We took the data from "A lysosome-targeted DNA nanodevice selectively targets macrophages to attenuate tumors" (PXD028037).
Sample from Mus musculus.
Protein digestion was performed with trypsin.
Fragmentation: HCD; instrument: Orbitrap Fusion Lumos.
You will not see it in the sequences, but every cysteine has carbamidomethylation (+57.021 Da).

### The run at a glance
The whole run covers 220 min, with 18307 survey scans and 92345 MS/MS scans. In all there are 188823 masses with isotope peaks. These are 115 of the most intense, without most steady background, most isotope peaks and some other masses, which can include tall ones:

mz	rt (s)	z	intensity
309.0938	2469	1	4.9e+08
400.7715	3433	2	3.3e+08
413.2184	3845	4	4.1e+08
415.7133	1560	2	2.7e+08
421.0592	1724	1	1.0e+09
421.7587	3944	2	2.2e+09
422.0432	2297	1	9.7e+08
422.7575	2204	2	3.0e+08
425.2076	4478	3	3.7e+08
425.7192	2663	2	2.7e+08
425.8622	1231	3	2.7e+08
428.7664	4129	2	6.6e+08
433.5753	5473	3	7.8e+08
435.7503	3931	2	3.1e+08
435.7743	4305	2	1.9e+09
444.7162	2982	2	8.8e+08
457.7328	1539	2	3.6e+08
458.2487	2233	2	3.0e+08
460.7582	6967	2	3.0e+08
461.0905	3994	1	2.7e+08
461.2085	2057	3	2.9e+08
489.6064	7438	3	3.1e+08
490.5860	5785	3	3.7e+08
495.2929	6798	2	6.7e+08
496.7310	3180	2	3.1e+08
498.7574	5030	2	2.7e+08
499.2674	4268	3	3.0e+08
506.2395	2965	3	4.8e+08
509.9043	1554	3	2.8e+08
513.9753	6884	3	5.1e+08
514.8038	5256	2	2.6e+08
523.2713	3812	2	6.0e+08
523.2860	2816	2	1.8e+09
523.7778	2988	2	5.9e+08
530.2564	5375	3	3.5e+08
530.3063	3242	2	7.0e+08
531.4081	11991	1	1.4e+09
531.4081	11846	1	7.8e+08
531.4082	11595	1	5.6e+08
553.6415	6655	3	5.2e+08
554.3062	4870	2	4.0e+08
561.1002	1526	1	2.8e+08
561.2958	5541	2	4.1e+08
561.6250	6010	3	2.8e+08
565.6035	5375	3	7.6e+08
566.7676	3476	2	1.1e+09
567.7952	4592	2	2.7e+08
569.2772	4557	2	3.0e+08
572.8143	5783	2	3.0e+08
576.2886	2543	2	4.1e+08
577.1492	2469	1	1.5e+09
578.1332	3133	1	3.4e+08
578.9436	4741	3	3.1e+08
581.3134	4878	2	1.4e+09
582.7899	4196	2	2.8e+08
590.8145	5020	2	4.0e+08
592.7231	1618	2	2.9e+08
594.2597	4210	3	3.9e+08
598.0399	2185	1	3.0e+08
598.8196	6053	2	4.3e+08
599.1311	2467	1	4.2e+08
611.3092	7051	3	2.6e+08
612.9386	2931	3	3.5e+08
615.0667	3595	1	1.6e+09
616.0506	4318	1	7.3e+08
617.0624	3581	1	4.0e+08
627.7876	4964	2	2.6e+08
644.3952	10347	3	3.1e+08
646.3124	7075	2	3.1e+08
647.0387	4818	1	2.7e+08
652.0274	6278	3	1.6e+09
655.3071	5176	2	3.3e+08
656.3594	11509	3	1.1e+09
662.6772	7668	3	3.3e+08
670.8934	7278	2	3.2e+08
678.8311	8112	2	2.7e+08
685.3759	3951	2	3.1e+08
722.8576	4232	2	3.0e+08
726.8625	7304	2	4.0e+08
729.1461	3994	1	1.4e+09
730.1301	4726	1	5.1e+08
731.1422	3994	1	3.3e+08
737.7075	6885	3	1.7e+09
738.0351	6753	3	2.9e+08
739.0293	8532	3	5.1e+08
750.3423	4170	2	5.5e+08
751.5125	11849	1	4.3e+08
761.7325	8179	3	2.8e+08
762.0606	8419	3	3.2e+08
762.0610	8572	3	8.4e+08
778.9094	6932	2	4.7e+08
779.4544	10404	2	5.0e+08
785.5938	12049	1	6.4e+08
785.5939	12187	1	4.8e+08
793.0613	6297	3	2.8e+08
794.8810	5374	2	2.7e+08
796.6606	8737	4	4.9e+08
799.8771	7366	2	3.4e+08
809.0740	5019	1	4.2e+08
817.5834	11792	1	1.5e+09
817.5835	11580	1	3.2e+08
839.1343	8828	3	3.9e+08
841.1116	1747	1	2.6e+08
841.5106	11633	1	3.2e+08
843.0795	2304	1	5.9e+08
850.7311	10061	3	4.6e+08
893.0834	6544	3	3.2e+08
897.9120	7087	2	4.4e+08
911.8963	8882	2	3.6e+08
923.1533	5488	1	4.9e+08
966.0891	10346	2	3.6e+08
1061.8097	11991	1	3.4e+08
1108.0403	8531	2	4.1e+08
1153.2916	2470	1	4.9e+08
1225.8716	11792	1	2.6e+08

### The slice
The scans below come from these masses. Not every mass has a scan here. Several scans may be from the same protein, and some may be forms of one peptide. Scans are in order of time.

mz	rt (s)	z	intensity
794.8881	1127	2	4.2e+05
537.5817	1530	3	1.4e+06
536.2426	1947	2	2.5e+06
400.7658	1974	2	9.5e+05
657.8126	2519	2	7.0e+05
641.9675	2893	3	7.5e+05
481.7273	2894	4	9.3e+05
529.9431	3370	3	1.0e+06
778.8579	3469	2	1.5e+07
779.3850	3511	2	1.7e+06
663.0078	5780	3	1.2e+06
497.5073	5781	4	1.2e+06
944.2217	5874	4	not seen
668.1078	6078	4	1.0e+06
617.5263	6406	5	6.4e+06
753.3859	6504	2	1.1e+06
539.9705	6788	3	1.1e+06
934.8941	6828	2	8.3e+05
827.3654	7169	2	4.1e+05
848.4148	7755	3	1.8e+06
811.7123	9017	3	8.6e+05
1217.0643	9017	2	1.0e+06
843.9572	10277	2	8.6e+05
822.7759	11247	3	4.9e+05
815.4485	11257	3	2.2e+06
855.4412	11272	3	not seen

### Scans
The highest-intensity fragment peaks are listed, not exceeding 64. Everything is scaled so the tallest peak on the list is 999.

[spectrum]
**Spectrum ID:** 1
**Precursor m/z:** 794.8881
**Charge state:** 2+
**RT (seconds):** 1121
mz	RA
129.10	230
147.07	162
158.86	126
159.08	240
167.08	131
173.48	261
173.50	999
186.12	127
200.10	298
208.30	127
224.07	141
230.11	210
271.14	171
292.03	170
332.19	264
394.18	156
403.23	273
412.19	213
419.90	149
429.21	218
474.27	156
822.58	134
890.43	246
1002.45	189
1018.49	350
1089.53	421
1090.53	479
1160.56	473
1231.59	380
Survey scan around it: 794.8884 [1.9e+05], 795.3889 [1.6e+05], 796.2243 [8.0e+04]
Putative peptide: SAAQAAAQTNSNAAGKQ
Certainty: secure
Explained peaks:
147.07 y1
159.08 b2
186.12 internal-GK
200.10 internal-AQ
230.11 b3
271.14 internal-AAQ
332.19 y3
403.23 y4
412.19 b5-NH3
429.21 b5
474.27 y5
890.43 y9
1018.49 y10
1089.53 y11
1090.53 y11 13C
1160.56 y12
1231.59 y13

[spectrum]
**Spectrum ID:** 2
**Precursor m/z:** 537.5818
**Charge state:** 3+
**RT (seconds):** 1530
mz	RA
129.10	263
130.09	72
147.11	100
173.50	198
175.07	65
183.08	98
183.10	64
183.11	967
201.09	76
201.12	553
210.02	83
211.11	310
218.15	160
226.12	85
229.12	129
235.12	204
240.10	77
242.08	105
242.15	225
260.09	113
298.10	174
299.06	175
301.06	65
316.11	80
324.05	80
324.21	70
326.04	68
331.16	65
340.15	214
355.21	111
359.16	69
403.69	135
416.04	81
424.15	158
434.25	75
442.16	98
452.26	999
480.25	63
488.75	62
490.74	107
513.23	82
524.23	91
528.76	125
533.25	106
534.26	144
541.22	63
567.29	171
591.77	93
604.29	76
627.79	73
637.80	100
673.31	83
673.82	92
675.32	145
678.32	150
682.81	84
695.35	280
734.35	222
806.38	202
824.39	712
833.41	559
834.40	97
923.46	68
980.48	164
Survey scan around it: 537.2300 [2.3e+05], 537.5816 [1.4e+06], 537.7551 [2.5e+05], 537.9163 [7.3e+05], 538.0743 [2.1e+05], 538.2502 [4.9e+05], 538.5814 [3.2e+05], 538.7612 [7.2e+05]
Putative peptide: EVEADSGVEQDPHAK
Certainty: secure
Explained peaks:
129.10 y1-H2O
130.09 y1-NH3
147.11 y1
183.08 internal-EA-H2O
201.09 internal-EA
201.12 a2
211.11 b2-H2O
218.15 y2
229.12 b2
235.12 internal-PH
242.08 internal-DSG-H2O
260.09 internal-DSG
298.10 internal-EAD-H2O
316.11 internal-EAD
340.15 b3-H2O
355.21 y3
359.16 internal-DSGV
403.69 y7-H2O 2+
452.26 y4
490.74 y9 2+
534.26 y10 2+
567.29 y5
591.77 y11 2+
678.32 y6-NH3
682.81 y13-H2O 2+
695.35 y6
806.38 y7-H2O
824.39 y7
923.46 y8
980.48 y9

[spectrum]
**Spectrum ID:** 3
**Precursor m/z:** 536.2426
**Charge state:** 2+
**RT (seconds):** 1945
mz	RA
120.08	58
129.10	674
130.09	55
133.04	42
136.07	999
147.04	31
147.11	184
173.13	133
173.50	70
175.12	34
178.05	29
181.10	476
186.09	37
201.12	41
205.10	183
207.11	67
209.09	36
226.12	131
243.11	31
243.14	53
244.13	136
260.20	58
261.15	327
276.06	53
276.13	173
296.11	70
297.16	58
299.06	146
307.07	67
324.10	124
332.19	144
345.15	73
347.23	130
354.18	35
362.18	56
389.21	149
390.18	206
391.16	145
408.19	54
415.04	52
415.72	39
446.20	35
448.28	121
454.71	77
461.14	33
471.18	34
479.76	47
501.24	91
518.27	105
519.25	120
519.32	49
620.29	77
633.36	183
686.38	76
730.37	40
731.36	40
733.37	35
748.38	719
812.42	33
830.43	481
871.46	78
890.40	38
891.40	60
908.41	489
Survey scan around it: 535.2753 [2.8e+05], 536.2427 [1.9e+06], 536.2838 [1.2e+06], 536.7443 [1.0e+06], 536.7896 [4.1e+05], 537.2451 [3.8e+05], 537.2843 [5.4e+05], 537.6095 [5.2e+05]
Putative peptide: YCDNATSLK
Certainty: secure
Explained peaks:
129.10 y1-H2O
130.09 y1-NH3
133.04 immonium C(cam)
136.07 immonium Y
147.11 y1
260.20 y2
296.11 a2
324.10 b2
347.23 y3
446.20 y8-NH3 2+
448.28 y4
454.71 y8 2+
461.14 internal-CDNA
519.32 y5
633.36 y6
730.37 y7-H2O
731.36 y7-NH3
748.38 y7
890.40 y8-H2O
908.41 y8

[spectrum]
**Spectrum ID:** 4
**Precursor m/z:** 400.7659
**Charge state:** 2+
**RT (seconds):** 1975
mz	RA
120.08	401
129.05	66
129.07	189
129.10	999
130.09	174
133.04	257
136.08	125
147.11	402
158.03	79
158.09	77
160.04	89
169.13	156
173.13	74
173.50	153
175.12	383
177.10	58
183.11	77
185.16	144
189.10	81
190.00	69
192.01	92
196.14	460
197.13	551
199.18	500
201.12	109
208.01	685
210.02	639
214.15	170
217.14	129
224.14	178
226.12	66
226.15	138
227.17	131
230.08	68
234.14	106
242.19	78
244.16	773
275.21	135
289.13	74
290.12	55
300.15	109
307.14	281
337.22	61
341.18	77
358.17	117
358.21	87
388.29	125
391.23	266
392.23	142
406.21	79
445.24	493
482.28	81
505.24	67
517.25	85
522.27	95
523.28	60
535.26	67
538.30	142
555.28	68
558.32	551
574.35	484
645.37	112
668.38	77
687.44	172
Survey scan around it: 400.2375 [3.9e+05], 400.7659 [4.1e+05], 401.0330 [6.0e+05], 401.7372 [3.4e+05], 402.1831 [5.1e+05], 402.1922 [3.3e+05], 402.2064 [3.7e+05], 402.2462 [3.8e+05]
Putative peptide: IIADIKK
Certainty: probable
Explained peaks:
129.10 y1-H2O
130.09 y1-NH3
147.11 y1
199.18 a2
227.17 b2
275.21 y2
388.29 y3
574.35 y5
687.44 y6

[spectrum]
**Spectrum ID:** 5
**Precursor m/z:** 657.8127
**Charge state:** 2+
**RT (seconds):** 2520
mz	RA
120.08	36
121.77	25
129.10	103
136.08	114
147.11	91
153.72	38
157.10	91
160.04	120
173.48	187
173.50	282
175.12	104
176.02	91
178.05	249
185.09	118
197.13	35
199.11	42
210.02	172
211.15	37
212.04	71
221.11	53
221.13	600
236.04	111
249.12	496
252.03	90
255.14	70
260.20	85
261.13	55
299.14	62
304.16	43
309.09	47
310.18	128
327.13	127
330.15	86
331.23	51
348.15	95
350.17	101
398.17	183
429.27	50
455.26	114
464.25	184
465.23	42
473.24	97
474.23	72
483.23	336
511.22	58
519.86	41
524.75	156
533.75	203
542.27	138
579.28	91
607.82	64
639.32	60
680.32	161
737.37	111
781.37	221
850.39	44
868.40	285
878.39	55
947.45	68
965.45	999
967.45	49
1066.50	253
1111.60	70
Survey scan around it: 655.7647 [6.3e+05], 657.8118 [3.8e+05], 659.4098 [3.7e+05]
Putative peptide: TFTPSTTDTSTR
Certainty: secure
Explained peaks:
120.08 immonium F
157.10 internal-PS-CO
175.12 y1
185.09 internal-PS
199.11 internal-TP
221.13 a2
249.12 b2
350.17 b3
464.25 y4
474.23 y9-H2O 2+
483.23 y9 2+
524.75 y10-H2O 2+
533.75 y10 2+
579.28 y5
680.32 y6
781.37 y7
850.39 y8-H2O
868.40 y8
947.45 y9-H2O
965.45 y9
1066.50 y10

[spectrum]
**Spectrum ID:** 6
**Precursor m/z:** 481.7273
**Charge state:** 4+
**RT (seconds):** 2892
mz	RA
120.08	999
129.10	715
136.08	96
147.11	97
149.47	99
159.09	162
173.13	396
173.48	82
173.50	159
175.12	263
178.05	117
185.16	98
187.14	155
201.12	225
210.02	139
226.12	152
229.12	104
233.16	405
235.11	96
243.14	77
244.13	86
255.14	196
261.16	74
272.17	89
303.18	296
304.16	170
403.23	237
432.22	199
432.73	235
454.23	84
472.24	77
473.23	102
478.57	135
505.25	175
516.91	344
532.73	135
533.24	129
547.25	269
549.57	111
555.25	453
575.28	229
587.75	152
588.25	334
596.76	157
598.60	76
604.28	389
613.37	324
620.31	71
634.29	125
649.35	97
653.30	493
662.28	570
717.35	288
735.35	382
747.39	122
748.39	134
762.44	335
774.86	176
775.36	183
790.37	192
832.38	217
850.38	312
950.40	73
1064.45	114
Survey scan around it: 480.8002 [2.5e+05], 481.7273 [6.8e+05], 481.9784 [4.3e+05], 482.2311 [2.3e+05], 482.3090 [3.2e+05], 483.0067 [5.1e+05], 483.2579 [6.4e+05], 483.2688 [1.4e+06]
Putative peptide: LFDDKLQNCKDDEQR
Certainty: secure
Explained peaks:
120.08 immonium F
175.12 y1
233.16 a2
244.13 internal-DK
261.16 b2
303.18 y2
432.22 y3
472.24 internal-DDKL
478.57 y11 3+
516.91 y12 3+
532.73 y8 2+
547.25 y4
555.25 y13 3+
587.75 y9-H2O 2+
588.25 y9-NH3 2+
596.76 y9 2+
604.28 y14 3+
653.30 y10 2+
662.28 y5
717.35 y11 2+
774.86 y12 2+
775.36 y12 2+ 13C
790.37 y6
832.38 y13 2+
950.40 y7
1064.45 y8

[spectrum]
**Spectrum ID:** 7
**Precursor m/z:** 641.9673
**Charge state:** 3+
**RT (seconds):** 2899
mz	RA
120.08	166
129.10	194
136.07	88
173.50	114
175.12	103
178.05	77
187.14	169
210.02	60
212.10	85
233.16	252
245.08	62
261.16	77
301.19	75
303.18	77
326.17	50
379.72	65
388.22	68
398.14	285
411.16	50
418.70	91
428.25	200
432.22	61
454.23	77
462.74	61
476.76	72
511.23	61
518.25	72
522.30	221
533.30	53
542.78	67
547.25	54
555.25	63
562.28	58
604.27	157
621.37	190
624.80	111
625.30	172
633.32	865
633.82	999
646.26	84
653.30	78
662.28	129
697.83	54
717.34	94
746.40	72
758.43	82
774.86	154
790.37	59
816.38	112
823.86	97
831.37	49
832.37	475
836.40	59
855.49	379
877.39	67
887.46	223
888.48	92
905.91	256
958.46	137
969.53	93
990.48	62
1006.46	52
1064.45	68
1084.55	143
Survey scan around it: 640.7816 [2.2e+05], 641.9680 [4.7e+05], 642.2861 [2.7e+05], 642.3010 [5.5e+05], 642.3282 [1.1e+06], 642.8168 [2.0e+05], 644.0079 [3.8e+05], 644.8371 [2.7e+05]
Same neutral mass as scan 6, in a different charge state and at about the same time. Recurring here: scan 6's y6, y8, y10 2+, y11 2+, y12 2+, y13 2+, y13 3+ and y14 3+.
Putative peptide: LFDDKLQNCKDDEQR
Certainty: secure
Explained peaks:
120.08 immonium F
175.12 y1
233.16 a2
261.16 b2
303.18 y2
432.22 y3
547.25 y4
555.25 y13 3+
604.27 y14 3+
653.30 y10 2+
662.28 y5
717.34 y11 2+
774.86 y12 2+
790.37 y6
823.86 y13-NH3 2+
832.37 y13 2+
905.91 y14 2+
1064.45 y8
Probable second peptide in the scan: QADNPHVALYR, charge 2, m/z 642.33; its peaks: y4 522.30, y5 621.37, y6 758.43, y7 855.49, y8 969.53, y9 1084.55

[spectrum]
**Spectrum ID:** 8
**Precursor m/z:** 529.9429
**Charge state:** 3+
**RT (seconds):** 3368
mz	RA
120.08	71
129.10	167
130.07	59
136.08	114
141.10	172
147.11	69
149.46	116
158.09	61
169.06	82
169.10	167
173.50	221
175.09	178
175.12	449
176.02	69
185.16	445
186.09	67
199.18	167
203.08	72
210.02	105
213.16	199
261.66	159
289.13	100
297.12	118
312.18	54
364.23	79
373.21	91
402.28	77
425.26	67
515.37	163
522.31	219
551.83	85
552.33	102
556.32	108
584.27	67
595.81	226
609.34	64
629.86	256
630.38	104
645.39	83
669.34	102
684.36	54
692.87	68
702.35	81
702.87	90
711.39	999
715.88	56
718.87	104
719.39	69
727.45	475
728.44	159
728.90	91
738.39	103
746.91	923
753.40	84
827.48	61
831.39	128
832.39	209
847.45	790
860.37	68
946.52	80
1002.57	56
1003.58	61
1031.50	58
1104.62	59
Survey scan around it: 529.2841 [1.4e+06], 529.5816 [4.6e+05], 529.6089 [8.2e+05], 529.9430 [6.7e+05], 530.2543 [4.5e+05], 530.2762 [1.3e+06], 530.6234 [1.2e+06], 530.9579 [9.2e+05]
Putative peptide: MASGHTFQPDLVKR isolated at M+1
Certainty: probable
Explained peaks:
120.08 immonium F
158.09 y1-NH3
175.09 a2
175.12 y1
203.08 b2
364.23 y6 2+
402.28 y3
515.37 y4
584.27 b11-H2O 2+
684.36 y12-NH3 2+
692.87 y12 2+
719.39 y13-H2O 2+
727.45 y6
860.37 b8
1002.57 y8

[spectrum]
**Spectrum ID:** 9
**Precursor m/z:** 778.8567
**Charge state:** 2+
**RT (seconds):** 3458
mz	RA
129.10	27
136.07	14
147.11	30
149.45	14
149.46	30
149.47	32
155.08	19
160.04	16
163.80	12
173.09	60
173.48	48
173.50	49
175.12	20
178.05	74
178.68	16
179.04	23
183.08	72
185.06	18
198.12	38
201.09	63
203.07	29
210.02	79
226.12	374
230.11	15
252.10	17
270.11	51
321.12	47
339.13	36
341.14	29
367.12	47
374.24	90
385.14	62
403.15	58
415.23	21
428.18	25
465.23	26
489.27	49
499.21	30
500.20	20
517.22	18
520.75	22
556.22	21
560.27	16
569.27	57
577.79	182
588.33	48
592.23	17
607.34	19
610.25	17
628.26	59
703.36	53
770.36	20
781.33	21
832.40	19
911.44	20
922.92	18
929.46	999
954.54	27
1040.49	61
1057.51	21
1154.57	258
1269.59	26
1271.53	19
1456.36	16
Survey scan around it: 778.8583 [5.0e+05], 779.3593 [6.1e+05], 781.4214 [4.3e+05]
Putative peptide: EASDPQPEDVDGGLK
Certainty: secure
Explained peaks:
129.10 y1-H2O
147.11 y1
173.09 a2
183.08 b2-H2O
185.06 internal-SD-H2O
198.12 internal-PQ-CO
201.09 b2
203.07 internal-SD
226.12 internal-PQ
270.11 b3-H2O
341.14 internal-DPQ
374.24 y4
385.14 b4-H2O
403.15 b4
428.18 internal-SDPQ
465.23 y9 2+
489.27 y5
500.20 b5
520.75 y10-NH3 2+
556.22 internal-PEDVD
569.27 y11-NH3 2+
577.79 y11 2+
588.33 y6
610.25 b6-H2O
628.26 b6
703.36 y7
832.40 y8
911.44 y9-H2O
929.46 y9
1040.49 y10-NH3
1057.51 y10
1154.57 y11
1269.59 y12

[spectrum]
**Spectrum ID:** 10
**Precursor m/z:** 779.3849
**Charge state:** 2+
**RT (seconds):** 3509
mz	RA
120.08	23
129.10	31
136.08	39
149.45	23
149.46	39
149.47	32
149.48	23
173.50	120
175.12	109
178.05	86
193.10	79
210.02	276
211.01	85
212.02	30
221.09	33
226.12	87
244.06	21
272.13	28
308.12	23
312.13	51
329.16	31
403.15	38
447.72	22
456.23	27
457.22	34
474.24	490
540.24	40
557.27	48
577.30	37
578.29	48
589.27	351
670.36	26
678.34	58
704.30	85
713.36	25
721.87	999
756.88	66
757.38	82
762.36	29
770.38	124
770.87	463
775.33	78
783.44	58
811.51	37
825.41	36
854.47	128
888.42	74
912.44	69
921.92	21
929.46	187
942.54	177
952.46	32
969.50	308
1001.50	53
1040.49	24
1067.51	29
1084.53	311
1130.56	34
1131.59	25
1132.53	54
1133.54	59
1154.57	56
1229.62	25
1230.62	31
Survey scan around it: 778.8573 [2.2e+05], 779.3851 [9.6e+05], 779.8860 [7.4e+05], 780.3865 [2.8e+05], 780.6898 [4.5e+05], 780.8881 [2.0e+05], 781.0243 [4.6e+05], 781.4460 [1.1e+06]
Putative peptide: no confident match

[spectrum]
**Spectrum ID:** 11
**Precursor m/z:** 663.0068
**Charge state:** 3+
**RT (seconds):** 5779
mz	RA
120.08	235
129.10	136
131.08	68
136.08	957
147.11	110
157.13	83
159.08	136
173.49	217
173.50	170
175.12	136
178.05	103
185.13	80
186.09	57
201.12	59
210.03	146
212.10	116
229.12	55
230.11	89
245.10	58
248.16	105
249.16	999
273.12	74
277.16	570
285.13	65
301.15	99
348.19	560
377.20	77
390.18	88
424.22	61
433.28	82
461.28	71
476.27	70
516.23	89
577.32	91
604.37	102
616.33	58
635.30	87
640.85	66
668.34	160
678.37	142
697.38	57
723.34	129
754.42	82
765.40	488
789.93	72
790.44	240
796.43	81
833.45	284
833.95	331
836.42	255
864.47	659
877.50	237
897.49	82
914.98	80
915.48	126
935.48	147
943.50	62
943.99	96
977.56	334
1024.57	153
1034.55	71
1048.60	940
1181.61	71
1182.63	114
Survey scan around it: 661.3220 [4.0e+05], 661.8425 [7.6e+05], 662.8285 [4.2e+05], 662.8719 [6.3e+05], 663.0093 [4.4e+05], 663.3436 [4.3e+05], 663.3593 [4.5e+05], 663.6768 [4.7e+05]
Putative peptide: TGYSANIVFHTKPFYGGK
Certainty: secure
Explained peaks:
120.08 immonium F
129.10 y1-H2O
131.08 y3 2+
136.08 immonium Y
147.11 y1
159.08 b2
273.12 internal-SAN
424.22 y4
640.85 y11 2+
668.34 y6
697.38 y12 2+
754.42 y13 2+
789.93 y14 2+
796.43 y7
833.45 y15 2+
833.95 y15 2+ 13C
897.49 y8
914.98 y16 2+
915.48 y16 2+ 13C
943.50 y17 2+
943.99 y17 2+ 13C
1034.55 y9
1181.61 y10
Probable second peptide in the scan: ASAAFSSVGSVITK, charge 2, m/z 662.86; its peaks: b3 230.11, y2 248.16, b4 301.15, y6 604.37, y9 877.50, y10 1024.57

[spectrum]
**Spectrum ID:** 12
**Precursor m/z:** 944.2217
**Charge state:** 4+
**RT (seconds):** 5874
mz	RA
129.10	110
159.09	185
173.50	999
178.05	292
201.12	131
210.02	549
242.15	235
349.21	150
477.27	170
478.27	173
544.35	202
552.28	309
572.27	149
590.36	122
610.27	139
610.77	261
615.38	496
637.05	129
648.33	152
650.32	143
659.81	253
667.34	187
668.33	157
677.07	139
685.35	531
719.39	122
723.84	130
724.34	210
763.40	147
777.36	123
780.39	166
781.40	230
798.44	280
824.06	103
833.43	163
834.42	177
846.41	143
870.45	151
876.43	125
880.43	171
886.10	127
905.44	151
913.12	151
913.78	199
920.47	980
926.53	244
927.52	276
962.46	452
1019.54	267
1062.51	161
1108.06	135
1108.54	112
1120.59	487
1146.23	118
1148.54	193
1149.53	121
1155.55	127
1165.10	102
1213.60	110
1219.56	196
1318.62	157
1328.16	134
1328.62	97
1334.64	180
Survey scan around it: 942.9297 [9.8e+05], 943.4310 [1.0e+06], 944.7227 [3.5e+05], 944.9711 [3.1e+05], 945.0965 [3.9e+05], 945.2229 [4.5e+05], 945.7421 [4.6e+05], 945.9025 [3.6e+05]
Putative peptide: IQVHYYEDGNVQLVSHKDVQDSVTVSNEIQTTK
Certainty: probable
Explained peaks:
129.10 y1-H2O
242.15 b2
349.21 y3
477.27 y4
478.27 b4
552.28 y10-NH3 2+
590.36 y5
610.27 b10 2+
659.81 b11 2+
719.39 y6
723.84 b12 2+
724.34 b12 2+ 13C
780.39 b13 2+
833.43 y7
920.47 y8
1019.54 y9
1108.06 y20 2+
1120.59 y10
1318.62 b11

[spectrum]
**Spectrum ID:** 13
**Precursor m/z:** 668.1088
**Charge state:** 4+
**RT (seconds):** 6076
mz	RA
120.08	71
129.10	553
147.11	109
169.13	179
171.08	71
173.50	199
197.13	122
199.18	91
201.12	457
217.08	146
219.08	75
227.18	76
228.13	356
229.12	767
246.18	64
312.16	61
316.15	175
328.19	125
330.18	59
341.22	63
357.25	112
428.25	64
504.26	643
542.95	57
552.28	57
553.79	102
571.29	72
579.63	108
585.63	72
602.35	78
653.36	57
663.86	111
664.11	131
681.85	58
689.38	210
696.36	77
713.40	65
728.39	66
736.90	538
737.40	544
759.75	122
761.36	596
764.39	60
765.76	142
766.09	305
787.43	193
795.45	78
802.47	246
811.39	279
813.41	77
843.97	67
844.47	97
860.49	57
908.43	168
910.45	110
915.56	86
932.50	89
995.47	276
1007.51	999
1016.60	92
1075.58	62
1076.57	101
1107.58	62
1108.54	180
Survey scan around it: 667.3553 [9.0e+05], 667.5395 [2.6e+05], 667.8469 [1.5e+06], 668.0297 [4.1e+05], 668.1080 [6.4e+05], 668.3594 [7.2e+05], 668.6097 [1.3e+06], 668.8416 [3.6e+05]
Putative peptide: DMKPVETHNLHTLHTILSTGSPLK
Certainty: probable
Explained peaks:
129.10 y1-H2O
147.11 y1
219.08 a2
357.25 y3
571.29 b5
585.63 b15 3+
602.35 y6
663.86 p-NH3 4+
664.11 p-NH3 4+ 13C
689.38 y7
765.76 y21 3+
766.09 y21 3+ 13C
802.47 y8
915.56 y9
1016.60 y10
Probable second peptide in the scan: LNISFPATGCQK, charge 2, m/z 668.34; its peaks: b2 228.13, b3 341.22, b4 428.25, y7 761.36, y8 908.43, y9 995.47

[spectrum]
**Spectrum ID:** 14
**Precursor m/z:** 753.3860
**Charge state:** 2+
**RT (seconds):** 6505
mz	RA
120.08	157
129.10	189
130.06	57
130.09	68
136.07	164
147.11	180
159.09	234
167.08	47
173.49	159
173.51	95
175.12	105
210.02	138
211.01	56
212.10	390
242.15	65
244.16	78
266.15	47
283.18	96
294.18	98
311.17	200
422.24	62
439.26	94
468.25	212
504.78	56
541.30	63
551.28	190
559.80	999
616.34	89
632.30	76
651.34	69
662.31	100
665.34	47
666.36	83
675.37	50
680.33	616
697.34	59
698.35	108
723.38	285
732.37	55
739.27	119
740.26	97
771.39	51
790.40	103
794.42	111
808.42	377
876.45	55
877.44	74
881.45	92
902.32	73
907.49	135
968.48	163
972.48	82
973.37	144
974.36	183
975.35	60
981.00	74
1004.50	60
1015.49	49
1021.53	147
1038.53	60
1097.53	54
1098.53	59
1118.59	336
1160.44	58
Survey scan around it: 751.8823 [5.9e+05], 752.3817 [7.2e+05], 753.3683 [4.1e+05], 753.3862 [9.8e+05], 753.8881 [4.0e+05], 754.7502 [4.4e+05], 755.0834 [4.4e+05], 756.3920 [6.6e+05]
Putative peptide: (pyro)-QYLPNVKPDSSFK
Certainty: secure
Explained peaks:
120.08 immonium F
129.10 y1-H2O
130.09 y1-NH3
136.07 immonium Y
147.11 y1
212.10 internal-PN
294.18 y2
311.17 internal-PNV
439.26 internal-PNVK
468.25 y4
551.28 y10-NH3 2+
559.80 y10 2+
616.34 y11 2+
651.34 internal-PNVKPD
662.31 y6-H2O
680.33 y6
698.35 b6
790.40 y7-H2O
808.42 y7
907.49 y8
1004.50 y9-NH3
1021.53 y9
1038.53 b9
1118.59 y10

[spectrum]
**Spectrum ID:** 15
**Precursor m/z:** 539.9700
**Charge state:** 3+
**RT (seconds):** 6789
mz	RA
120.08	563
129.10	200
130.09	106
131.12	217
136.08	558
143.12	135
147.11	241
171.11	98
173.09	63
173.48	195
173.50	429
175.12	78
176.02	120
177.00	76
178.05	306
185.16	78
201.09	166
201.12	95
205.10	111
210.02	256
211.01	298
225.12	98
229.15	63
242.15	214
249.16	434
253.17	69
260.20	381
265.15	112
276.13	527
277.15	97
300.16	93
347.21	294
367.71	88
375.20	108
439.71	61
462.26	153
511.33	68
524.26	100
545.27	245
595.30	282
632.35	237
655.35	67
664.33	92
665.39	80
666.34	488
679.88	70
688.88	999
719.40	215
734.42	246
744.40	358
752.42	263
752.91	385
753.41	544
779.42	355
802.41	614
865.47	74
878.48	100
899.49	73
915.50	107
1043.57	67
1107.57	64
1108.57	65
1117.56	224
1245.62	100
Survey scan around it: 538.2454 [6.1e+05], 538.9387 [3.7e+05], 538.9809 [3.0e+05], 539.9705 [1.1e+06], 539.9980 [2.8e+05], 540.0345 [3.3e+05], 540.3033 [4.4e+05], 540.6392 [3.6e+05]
Putative peptide: LQIRPGSFSGLSDLK
Certainty: secure
Explained peaks:
120.08 immonium F
129.10 y1-H2O
130.09 y1-NH3
147.11 y1
225.12 b2-NH3
242.15 b2
260.20 y2
367.71 b7-H2O 2+
462.26 y4
511.33 b4
545.27 y11-H2O 2+
632.35 y12 2+
679.88 y13-H2O 2+
688.88 y13 2+
719.40 y7
734.42 b7-H2O
744.40 y14-NH3 2+
752.91 y14 2+
753.41 y14 2+ 13C
1043.57 b10
1107.57 y11
1108.57 y11 13C
Probable second peptide in the scan: EAVLAAYWR, charge 2, m/z 539.79; its peaks: y1 175.12, b2 201.09, b3 300.16, y3 524.26, y4 595.30, y5 666.34, y6 779.42

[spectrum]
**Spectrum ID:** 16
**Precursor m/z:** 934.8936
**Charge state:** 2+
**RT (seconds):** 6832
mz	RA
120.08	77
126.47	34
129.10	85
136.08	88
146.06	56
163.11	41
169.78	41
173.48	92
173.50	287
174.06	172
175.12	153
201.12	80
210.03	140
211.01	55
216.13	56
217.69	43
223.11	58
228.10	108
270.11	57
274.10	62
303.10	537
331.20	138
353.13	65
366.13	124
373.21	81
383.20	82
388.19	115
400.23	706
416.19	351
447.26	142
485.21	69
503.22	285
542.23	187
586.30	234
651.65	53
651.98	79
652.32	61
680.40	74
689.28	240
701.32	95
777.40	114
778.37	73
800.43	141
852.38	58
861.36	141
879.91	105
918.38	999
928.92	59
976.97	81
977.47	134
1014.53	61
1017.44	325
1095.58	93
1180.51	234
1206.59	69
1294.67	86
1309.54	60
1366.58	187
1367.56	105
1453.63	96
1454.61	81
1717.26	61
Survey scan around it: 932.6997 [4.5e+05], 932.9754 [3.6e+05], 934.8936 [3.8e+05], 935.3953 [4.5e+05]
Putative peptide: (ac)-MELSGEYVGCDGEPQR
Certainty: secure
Explained peaks:
136.08 immonium Y
146.06 a1
174.06 b1
175.12 y1
201.12 internal-LS
274.10 internal-SGE
303.10 b2
383.20 y3-NH3
388.19 a3
400.23 y3
416.19 b3
485.21 b4-H2O
503.22 b4
542.23 b5-H2O
586.30 y5
689.28 b6
701.32 y6
861.36 y7
918.38 y8
1017.44 y9
1180.51 y10
1309.54 y11
1366.58 y12

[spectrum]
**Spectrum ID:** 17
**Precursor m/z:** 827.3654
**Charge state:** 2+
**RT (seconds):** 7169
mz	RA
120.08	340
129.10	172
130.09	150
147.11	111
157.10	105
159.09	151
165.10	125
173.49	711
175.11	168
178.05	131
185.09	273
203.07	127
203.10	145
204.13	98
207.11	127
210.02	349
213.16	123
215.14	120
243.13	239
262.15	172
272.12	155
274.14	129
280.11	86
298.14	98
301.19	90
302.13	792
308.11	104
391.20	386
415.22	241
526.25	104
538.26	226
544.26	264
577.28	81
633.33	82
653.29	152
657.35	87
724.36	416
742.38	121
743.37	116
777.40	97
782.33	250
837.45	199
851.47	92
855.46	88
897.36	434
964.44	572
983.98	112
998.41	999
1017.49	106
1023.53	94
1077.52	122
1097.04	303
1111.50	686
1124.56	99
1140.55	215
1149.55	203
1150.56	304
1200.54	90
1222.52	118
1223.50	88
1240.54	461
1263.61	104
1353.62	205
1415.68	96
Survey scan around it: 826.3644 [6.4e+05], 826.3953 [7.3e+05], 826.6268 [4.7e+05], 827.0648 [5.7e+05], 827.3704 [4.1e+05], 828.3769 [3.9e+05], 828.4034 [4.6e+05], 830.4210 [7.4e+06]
Putative peptide: unknown

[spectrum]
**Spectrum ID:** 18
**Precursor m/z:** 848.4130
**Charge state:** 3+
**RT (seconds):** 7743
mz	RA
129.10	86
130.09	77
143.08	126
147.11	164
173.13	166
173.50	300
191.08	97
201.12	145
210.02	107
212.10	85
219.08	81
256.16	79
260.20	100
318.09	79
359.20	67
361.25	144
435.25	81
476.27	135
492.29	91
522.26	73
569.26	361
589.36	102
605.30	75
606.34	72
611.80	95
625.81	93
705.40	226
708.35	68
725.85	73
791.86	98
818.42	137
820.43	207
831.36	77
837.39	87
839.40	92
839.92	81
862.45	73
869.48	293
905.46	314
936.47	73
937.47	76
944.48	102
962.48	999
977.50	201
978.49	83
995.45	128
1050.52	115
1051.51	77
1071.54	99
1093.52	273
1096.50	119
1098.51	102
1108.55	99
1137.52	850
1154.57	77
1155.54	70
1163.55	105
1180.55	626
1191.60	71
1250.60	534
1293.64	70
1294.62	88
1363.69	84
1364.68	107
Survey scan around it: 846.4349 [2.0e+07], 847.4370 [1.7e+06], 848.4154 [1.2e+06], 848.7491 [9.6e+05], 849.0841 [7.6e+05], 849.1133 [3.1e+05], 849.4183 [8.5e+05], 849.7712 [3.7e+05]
Putative peptide: AAIVHNVDSDDLISMGSNDIDTLK
Certainty: secure
Explained peaks:
129.10 y1-H2O
130.09 y1-NH3
143.08 b2
147.11 y1
173.13 internal-IS-CO
191.08 internal-SM-CO
201.12 internal-IS
219.08 internal-SM
256.16 b3
260.20 y2
318.09 internal-DSD
361.25 y3
476.27 y4
492.29 b5
569.26 b11 2+
589.36 y5
606.34 b6
625.81 b12 2+
705.40 b7
725.85 b14 2+
818.42 y7
820.43 b8
905.46 y8
944.48 y9-H2O
962.48 y9
1093.52 y10
1137.52 b11
1180.55 y11
1250.60 b12
1293.64 y12
1363.69 b13

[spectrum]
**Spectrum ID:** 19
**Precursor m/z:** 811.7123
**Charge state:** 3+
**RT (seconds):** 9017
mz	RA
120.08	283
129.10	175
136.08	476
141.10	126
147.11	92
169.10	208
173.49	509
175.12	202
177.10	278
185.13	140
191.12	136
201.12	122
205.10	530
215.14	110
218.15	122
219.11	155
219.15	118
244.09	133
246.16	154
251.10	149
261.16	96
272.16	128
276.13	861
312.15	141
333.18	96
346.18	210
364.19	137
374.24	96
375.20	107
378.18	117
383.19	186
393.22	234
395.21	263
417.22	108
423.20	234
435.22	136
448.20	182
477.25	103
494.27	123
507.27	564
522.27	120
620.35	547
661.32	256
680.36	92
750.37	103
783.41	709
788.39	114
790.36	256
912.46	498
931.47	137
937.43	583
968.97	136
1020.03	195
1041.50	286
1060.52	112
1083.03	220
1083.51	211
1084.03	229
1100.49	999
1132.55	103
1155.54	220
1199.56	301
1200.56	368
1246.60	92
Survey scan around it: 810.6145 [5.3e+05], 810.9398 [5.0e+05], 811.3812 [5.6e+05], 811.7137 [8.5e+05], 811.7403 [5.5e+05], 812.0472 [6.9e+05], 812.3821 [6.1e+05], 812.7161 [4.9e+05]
Putative peptide: YSIALSDIGDNENEEYLNFAR
Certainty: secure
Explained peaks:
120.08 immonium F
136.08 immonium Y
175.12 y1
246.16 y2
251.10 b2
272.16 internal-SIA
346.18 b3-H2O
364.19 b3
375.20 internal-LNF
393.22 y3
417.22 b4-H2O
435.22 b4
507.27 y4
620.35 y5
750.37 b7
783.41 y6
912.46 y7
1041.50 y8
1155.54 y9
Probable second peptide in the scan: GFAFVYFENVDDAK, charge 2, m/z 811.38; its peaks: y1 147.11, b2 205.10, y2 218.15, b3 276.13, y3 333.18, b4 423.20, y4 448.20, b5 522.27, y6 661.32, y7 790.36, y8 937.43, y9 1100.49, y10 1199.56

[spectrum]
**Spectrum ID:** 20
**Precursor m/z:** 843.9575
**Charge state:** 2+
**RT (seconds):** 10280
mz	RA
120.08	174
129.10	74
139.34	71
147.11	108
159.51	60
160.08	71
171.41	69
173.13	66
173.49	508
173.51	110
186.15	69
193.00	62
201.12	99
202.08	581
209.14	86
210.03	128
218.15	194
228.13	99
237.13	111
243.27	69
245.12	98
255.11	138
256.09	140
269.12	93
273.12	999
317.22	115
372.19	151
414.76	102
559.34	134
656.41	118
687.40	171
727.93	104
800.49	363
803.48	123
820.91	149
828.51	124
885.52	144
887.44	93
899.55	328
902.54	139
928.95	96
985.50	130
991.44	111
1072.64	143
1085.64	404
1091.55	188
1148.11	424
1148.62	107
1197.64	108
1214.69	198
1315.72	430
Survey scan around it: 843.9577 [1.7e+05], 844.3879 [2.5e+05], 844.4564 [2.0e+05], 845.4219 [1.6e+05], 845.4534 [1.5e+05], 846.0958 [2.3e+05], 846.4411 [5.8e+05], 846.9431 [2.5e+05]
Putative peptide: NSAVTEWVLQELVAK
Certainty: secure
Explained peaks:
129.10 y1-H2O
147.11 y1
201.12 y2-NH3
202.08 b2
218.15 y2
245.12 a3
255.11 b3-H2O
256.09 b3-NH3
273.12 b3
317.22 y3
372.19 b4
559.34 y5
687.40 y6
800.49 y7
899.55 y8
1085.64 y9
1197.64 y10-NH3
1315.72 y11

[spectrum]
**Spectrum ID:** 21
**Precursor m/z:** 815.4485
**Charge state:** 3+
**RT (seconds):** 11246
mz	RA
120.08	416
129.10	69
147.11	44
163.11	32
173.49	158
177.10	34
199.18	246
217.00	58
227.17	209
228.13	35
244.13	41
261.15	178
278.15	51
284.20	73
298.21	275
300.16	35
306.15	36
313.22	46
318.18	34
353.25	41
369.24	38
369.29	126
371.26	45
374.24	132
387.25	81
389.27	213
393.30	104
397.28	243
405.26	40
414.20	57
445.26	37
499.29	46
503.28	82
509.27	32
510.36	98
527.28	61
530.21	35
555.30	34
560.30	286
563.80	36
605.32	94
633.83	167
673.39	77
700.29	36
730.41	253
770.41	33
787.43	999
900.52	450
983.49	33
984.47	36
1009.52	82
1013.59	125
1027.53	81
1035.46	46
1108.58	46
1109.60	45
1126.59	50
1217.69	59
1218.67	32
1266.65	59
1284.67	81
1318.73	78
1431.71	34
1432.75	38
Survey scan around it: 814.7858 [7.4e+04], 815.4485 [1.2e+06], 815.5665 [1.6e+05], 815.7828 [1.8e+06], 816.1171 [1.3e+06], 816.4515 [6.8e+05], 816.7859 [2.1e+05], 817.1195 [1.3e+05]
Putative peptide: LIAVIGDEDTVTGFLLGGIGELNK
Certainty: secure
Explained peaks:
120.08 immonium F
129.10 y1-H2O
147.11 y1
199.18 a2
227.17 b2
228.13 internal-LN
244.13 y2-NH3
261.15 y2
284.20 internal-IAV
298.21 b3
300.16 internal-IGE
306.15 internal-TGF
318.18 internal-GFL
369.29 a4
374.24 y3
397.28 b4
414.20 internal-GELN
503.28 y4
510.36 b5
560.30 y5
673.39 y6
730.41 y7
770.41 y8-NH3
787.43 y8
900.52 y9
1009.52 b10-H2O
1013.59 y10
1027.53 b10
1108.58 b11-H2O
1126.59 b11
1217.69 y12
1266.65 b13-H2O
1284.67 b13
1318.73 y13

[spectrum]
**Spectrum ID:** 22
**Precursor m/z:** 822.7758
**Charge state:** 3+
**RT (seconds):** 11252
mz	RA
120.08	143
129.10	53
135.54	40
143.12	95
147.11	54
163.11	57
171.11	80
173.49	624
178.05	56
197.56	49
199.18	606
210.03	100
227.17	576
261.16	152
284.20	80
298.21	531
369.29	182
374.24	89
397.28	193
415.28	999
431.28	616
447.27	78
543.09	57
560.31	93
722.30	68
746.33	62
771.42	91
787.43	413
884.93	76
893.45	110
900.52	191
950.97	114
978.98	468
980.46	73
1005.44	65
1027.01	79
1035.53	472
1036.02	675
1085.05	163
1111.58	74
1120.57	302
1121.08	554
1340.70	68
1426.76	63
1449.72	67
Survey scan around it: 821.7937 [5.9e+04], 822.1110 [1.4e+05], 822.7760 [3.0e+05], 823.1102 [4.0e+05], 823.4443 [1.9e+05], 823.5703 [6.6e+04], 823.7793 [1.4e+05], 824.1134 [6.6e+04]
Putative peptide: LIAVIGDEDTVTGFLLGGIGELNK + a sodium ion in place of a proton (+21.982 Da) (site open)
Certainty: uncertain
Explained peaks:
120.08 immonium F
129.10 y1-H2O
143.12 internal-AV-CO
147.11 y1
171.11 internal-AV
199.18 a2
227.17 b2
261.16 y2
284.20 internal-IAV
298.21 b3
369.29 a4
374.24 y3
397.28 b4
560.31 y5
787.43 y8
900.52 y9
978.98 y19 2+
1027.01 y20-NH3 2+
1035.53 y20 2+
1036.02 y20 2+ 13C
1085.05 y21 2+
1111.58 y22-H2O 2+
1120.57 y22 2+
1121.08 y22 2+ 13C

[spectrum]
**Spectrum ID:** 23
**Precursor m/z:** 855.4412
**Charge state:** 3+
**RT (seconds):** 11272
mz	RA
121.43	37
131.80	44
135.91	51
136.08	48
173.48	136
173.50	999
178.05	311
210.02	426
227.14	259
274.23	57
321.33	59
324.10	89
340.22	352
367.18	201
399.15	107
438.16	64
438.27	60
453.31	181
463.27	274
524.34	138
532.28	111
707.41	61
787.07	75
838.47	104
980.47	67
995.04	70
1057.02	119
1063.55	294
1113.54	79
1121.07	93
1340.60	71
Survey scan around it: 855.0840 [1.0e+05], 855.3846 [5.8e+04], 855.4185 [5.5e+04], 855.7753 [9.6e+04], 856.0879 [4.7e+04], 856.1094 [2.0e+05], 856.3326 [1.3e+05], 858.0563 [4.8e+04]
Putative peptide: (ac)-ALLLAACGGLDSGFIPSVQDFDKK
Certainty: uncertain
Explained peaks:
227.14 b2
340.22 b3
453.31 b4
524.34 b5
532.28 y9 2+
1063.55 y9

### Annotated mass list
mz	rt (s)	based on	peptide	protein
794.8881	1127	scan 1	SAAQAAAQTNSNAAGKQ	Serbp1
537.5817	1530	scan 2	EVEADSGVEQDPHAK	Txndc5
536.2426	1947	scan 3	YCDNATSLK	Cybb
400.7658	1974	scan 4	IIADIKK	Chmp2a
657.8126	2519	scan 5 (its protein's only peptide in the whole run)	TFTPSTTDTSTR	C5ar1 (rests on one peptide)
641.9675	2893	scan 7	LFDDKLQNCKDDEQR	Osbpl9
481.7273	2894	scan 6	LFDDKLQNCKDDEQR	Osbpl9
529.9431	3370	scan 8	MASGHTFQPDLVKR isolated at M+1	Aacs
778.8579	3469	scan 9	EASDPQPEDVDGGLK	Capza1
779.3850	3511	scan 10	unknown	-
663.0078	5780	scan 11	TGYSANIVFHTKPFYGGK	Osbpl9
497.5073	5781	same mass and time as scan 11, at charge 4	TGYSANIVFHTKPFYGGK	Osbpl9
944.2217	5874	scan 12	IQVHYYEDGNVQLVSHKDVQDSVTVSNEIQTTK	a variant or close relative of Capza1
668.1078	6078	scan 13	DMKPVETHNLHTLHTILSTGSPLK	Aacs
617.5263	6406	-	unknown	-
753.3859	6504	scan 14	(pyro)-QYLPNVKPDSSFK	Emc1
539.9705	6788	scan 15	LQIRPGSFSGLSDLK	Tlr7
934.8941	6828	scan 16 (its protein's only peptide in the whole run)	(ac)-MELSGEYVGCDGEPQR	Gon7 (rests on one peptide)
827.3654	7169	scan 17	unknown	-
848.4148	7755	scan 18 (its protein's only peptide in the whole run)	AAIVHNVDSDDLISMGSNDIDTLK	Rnf13 (rests on one peptide)
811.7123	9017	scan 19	YSIALSDIGDNENEEYLNFAR	Cybb
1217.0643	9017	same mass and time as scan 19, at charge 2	YSIALSDIGDNENEEYLNFAR	Cybb
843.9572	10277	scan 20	NSAVTEWVLQELVAK	Tlr7
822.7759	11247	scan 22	LIAVIGDEDTVTGFLLGGIGELNK, carrying a sodium ion in place of a proton (+21.982 Da) at an undetermined site (only a guess)	Atp6v1f, if the peptide is right
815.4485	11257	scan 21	LIAVIGDEDTVTGFLLGGIGELNK	Atp6v1f
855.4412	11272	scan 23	(ac)-ALLLAACGGLDSGFIPSVQDFDKK (uncertain)	a variant or close relative of Osbpl9, if the peptide is right

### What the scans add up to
- Scans 3 and 19: 2 peptides of NADPH oxidase 2 (Cybb, Q61093). These scans cover residues 137-157 and 427-435 of its 570 residues.
- Scans 6, 7 and 11: 2 peptides of Oxysterol-binding protein-related protein 9 (Osbpl9, A2A8Z1). These scans cover residues 139-153 and 584-601 of its 736 residues. Scan 23 may belong here too.
- Scans 8 and 13: 2 peptides of Acetoacetyl-CoA synthetase (Aacs, Q9D2R0). These scans cover residues 392-415 and 589-602 of its 672 residues.
- Scans 9 and 12: 2 peptides of F-actin-capping protein subunit alpha-1 (Capza1, P47753) or of its close relatives.
- Scans 15 and 20: 2 peptides of Toll-like receptor 7 (Tlr7, P58681). These scans cover residues 116-130 and 902-916 of its 1050 residues.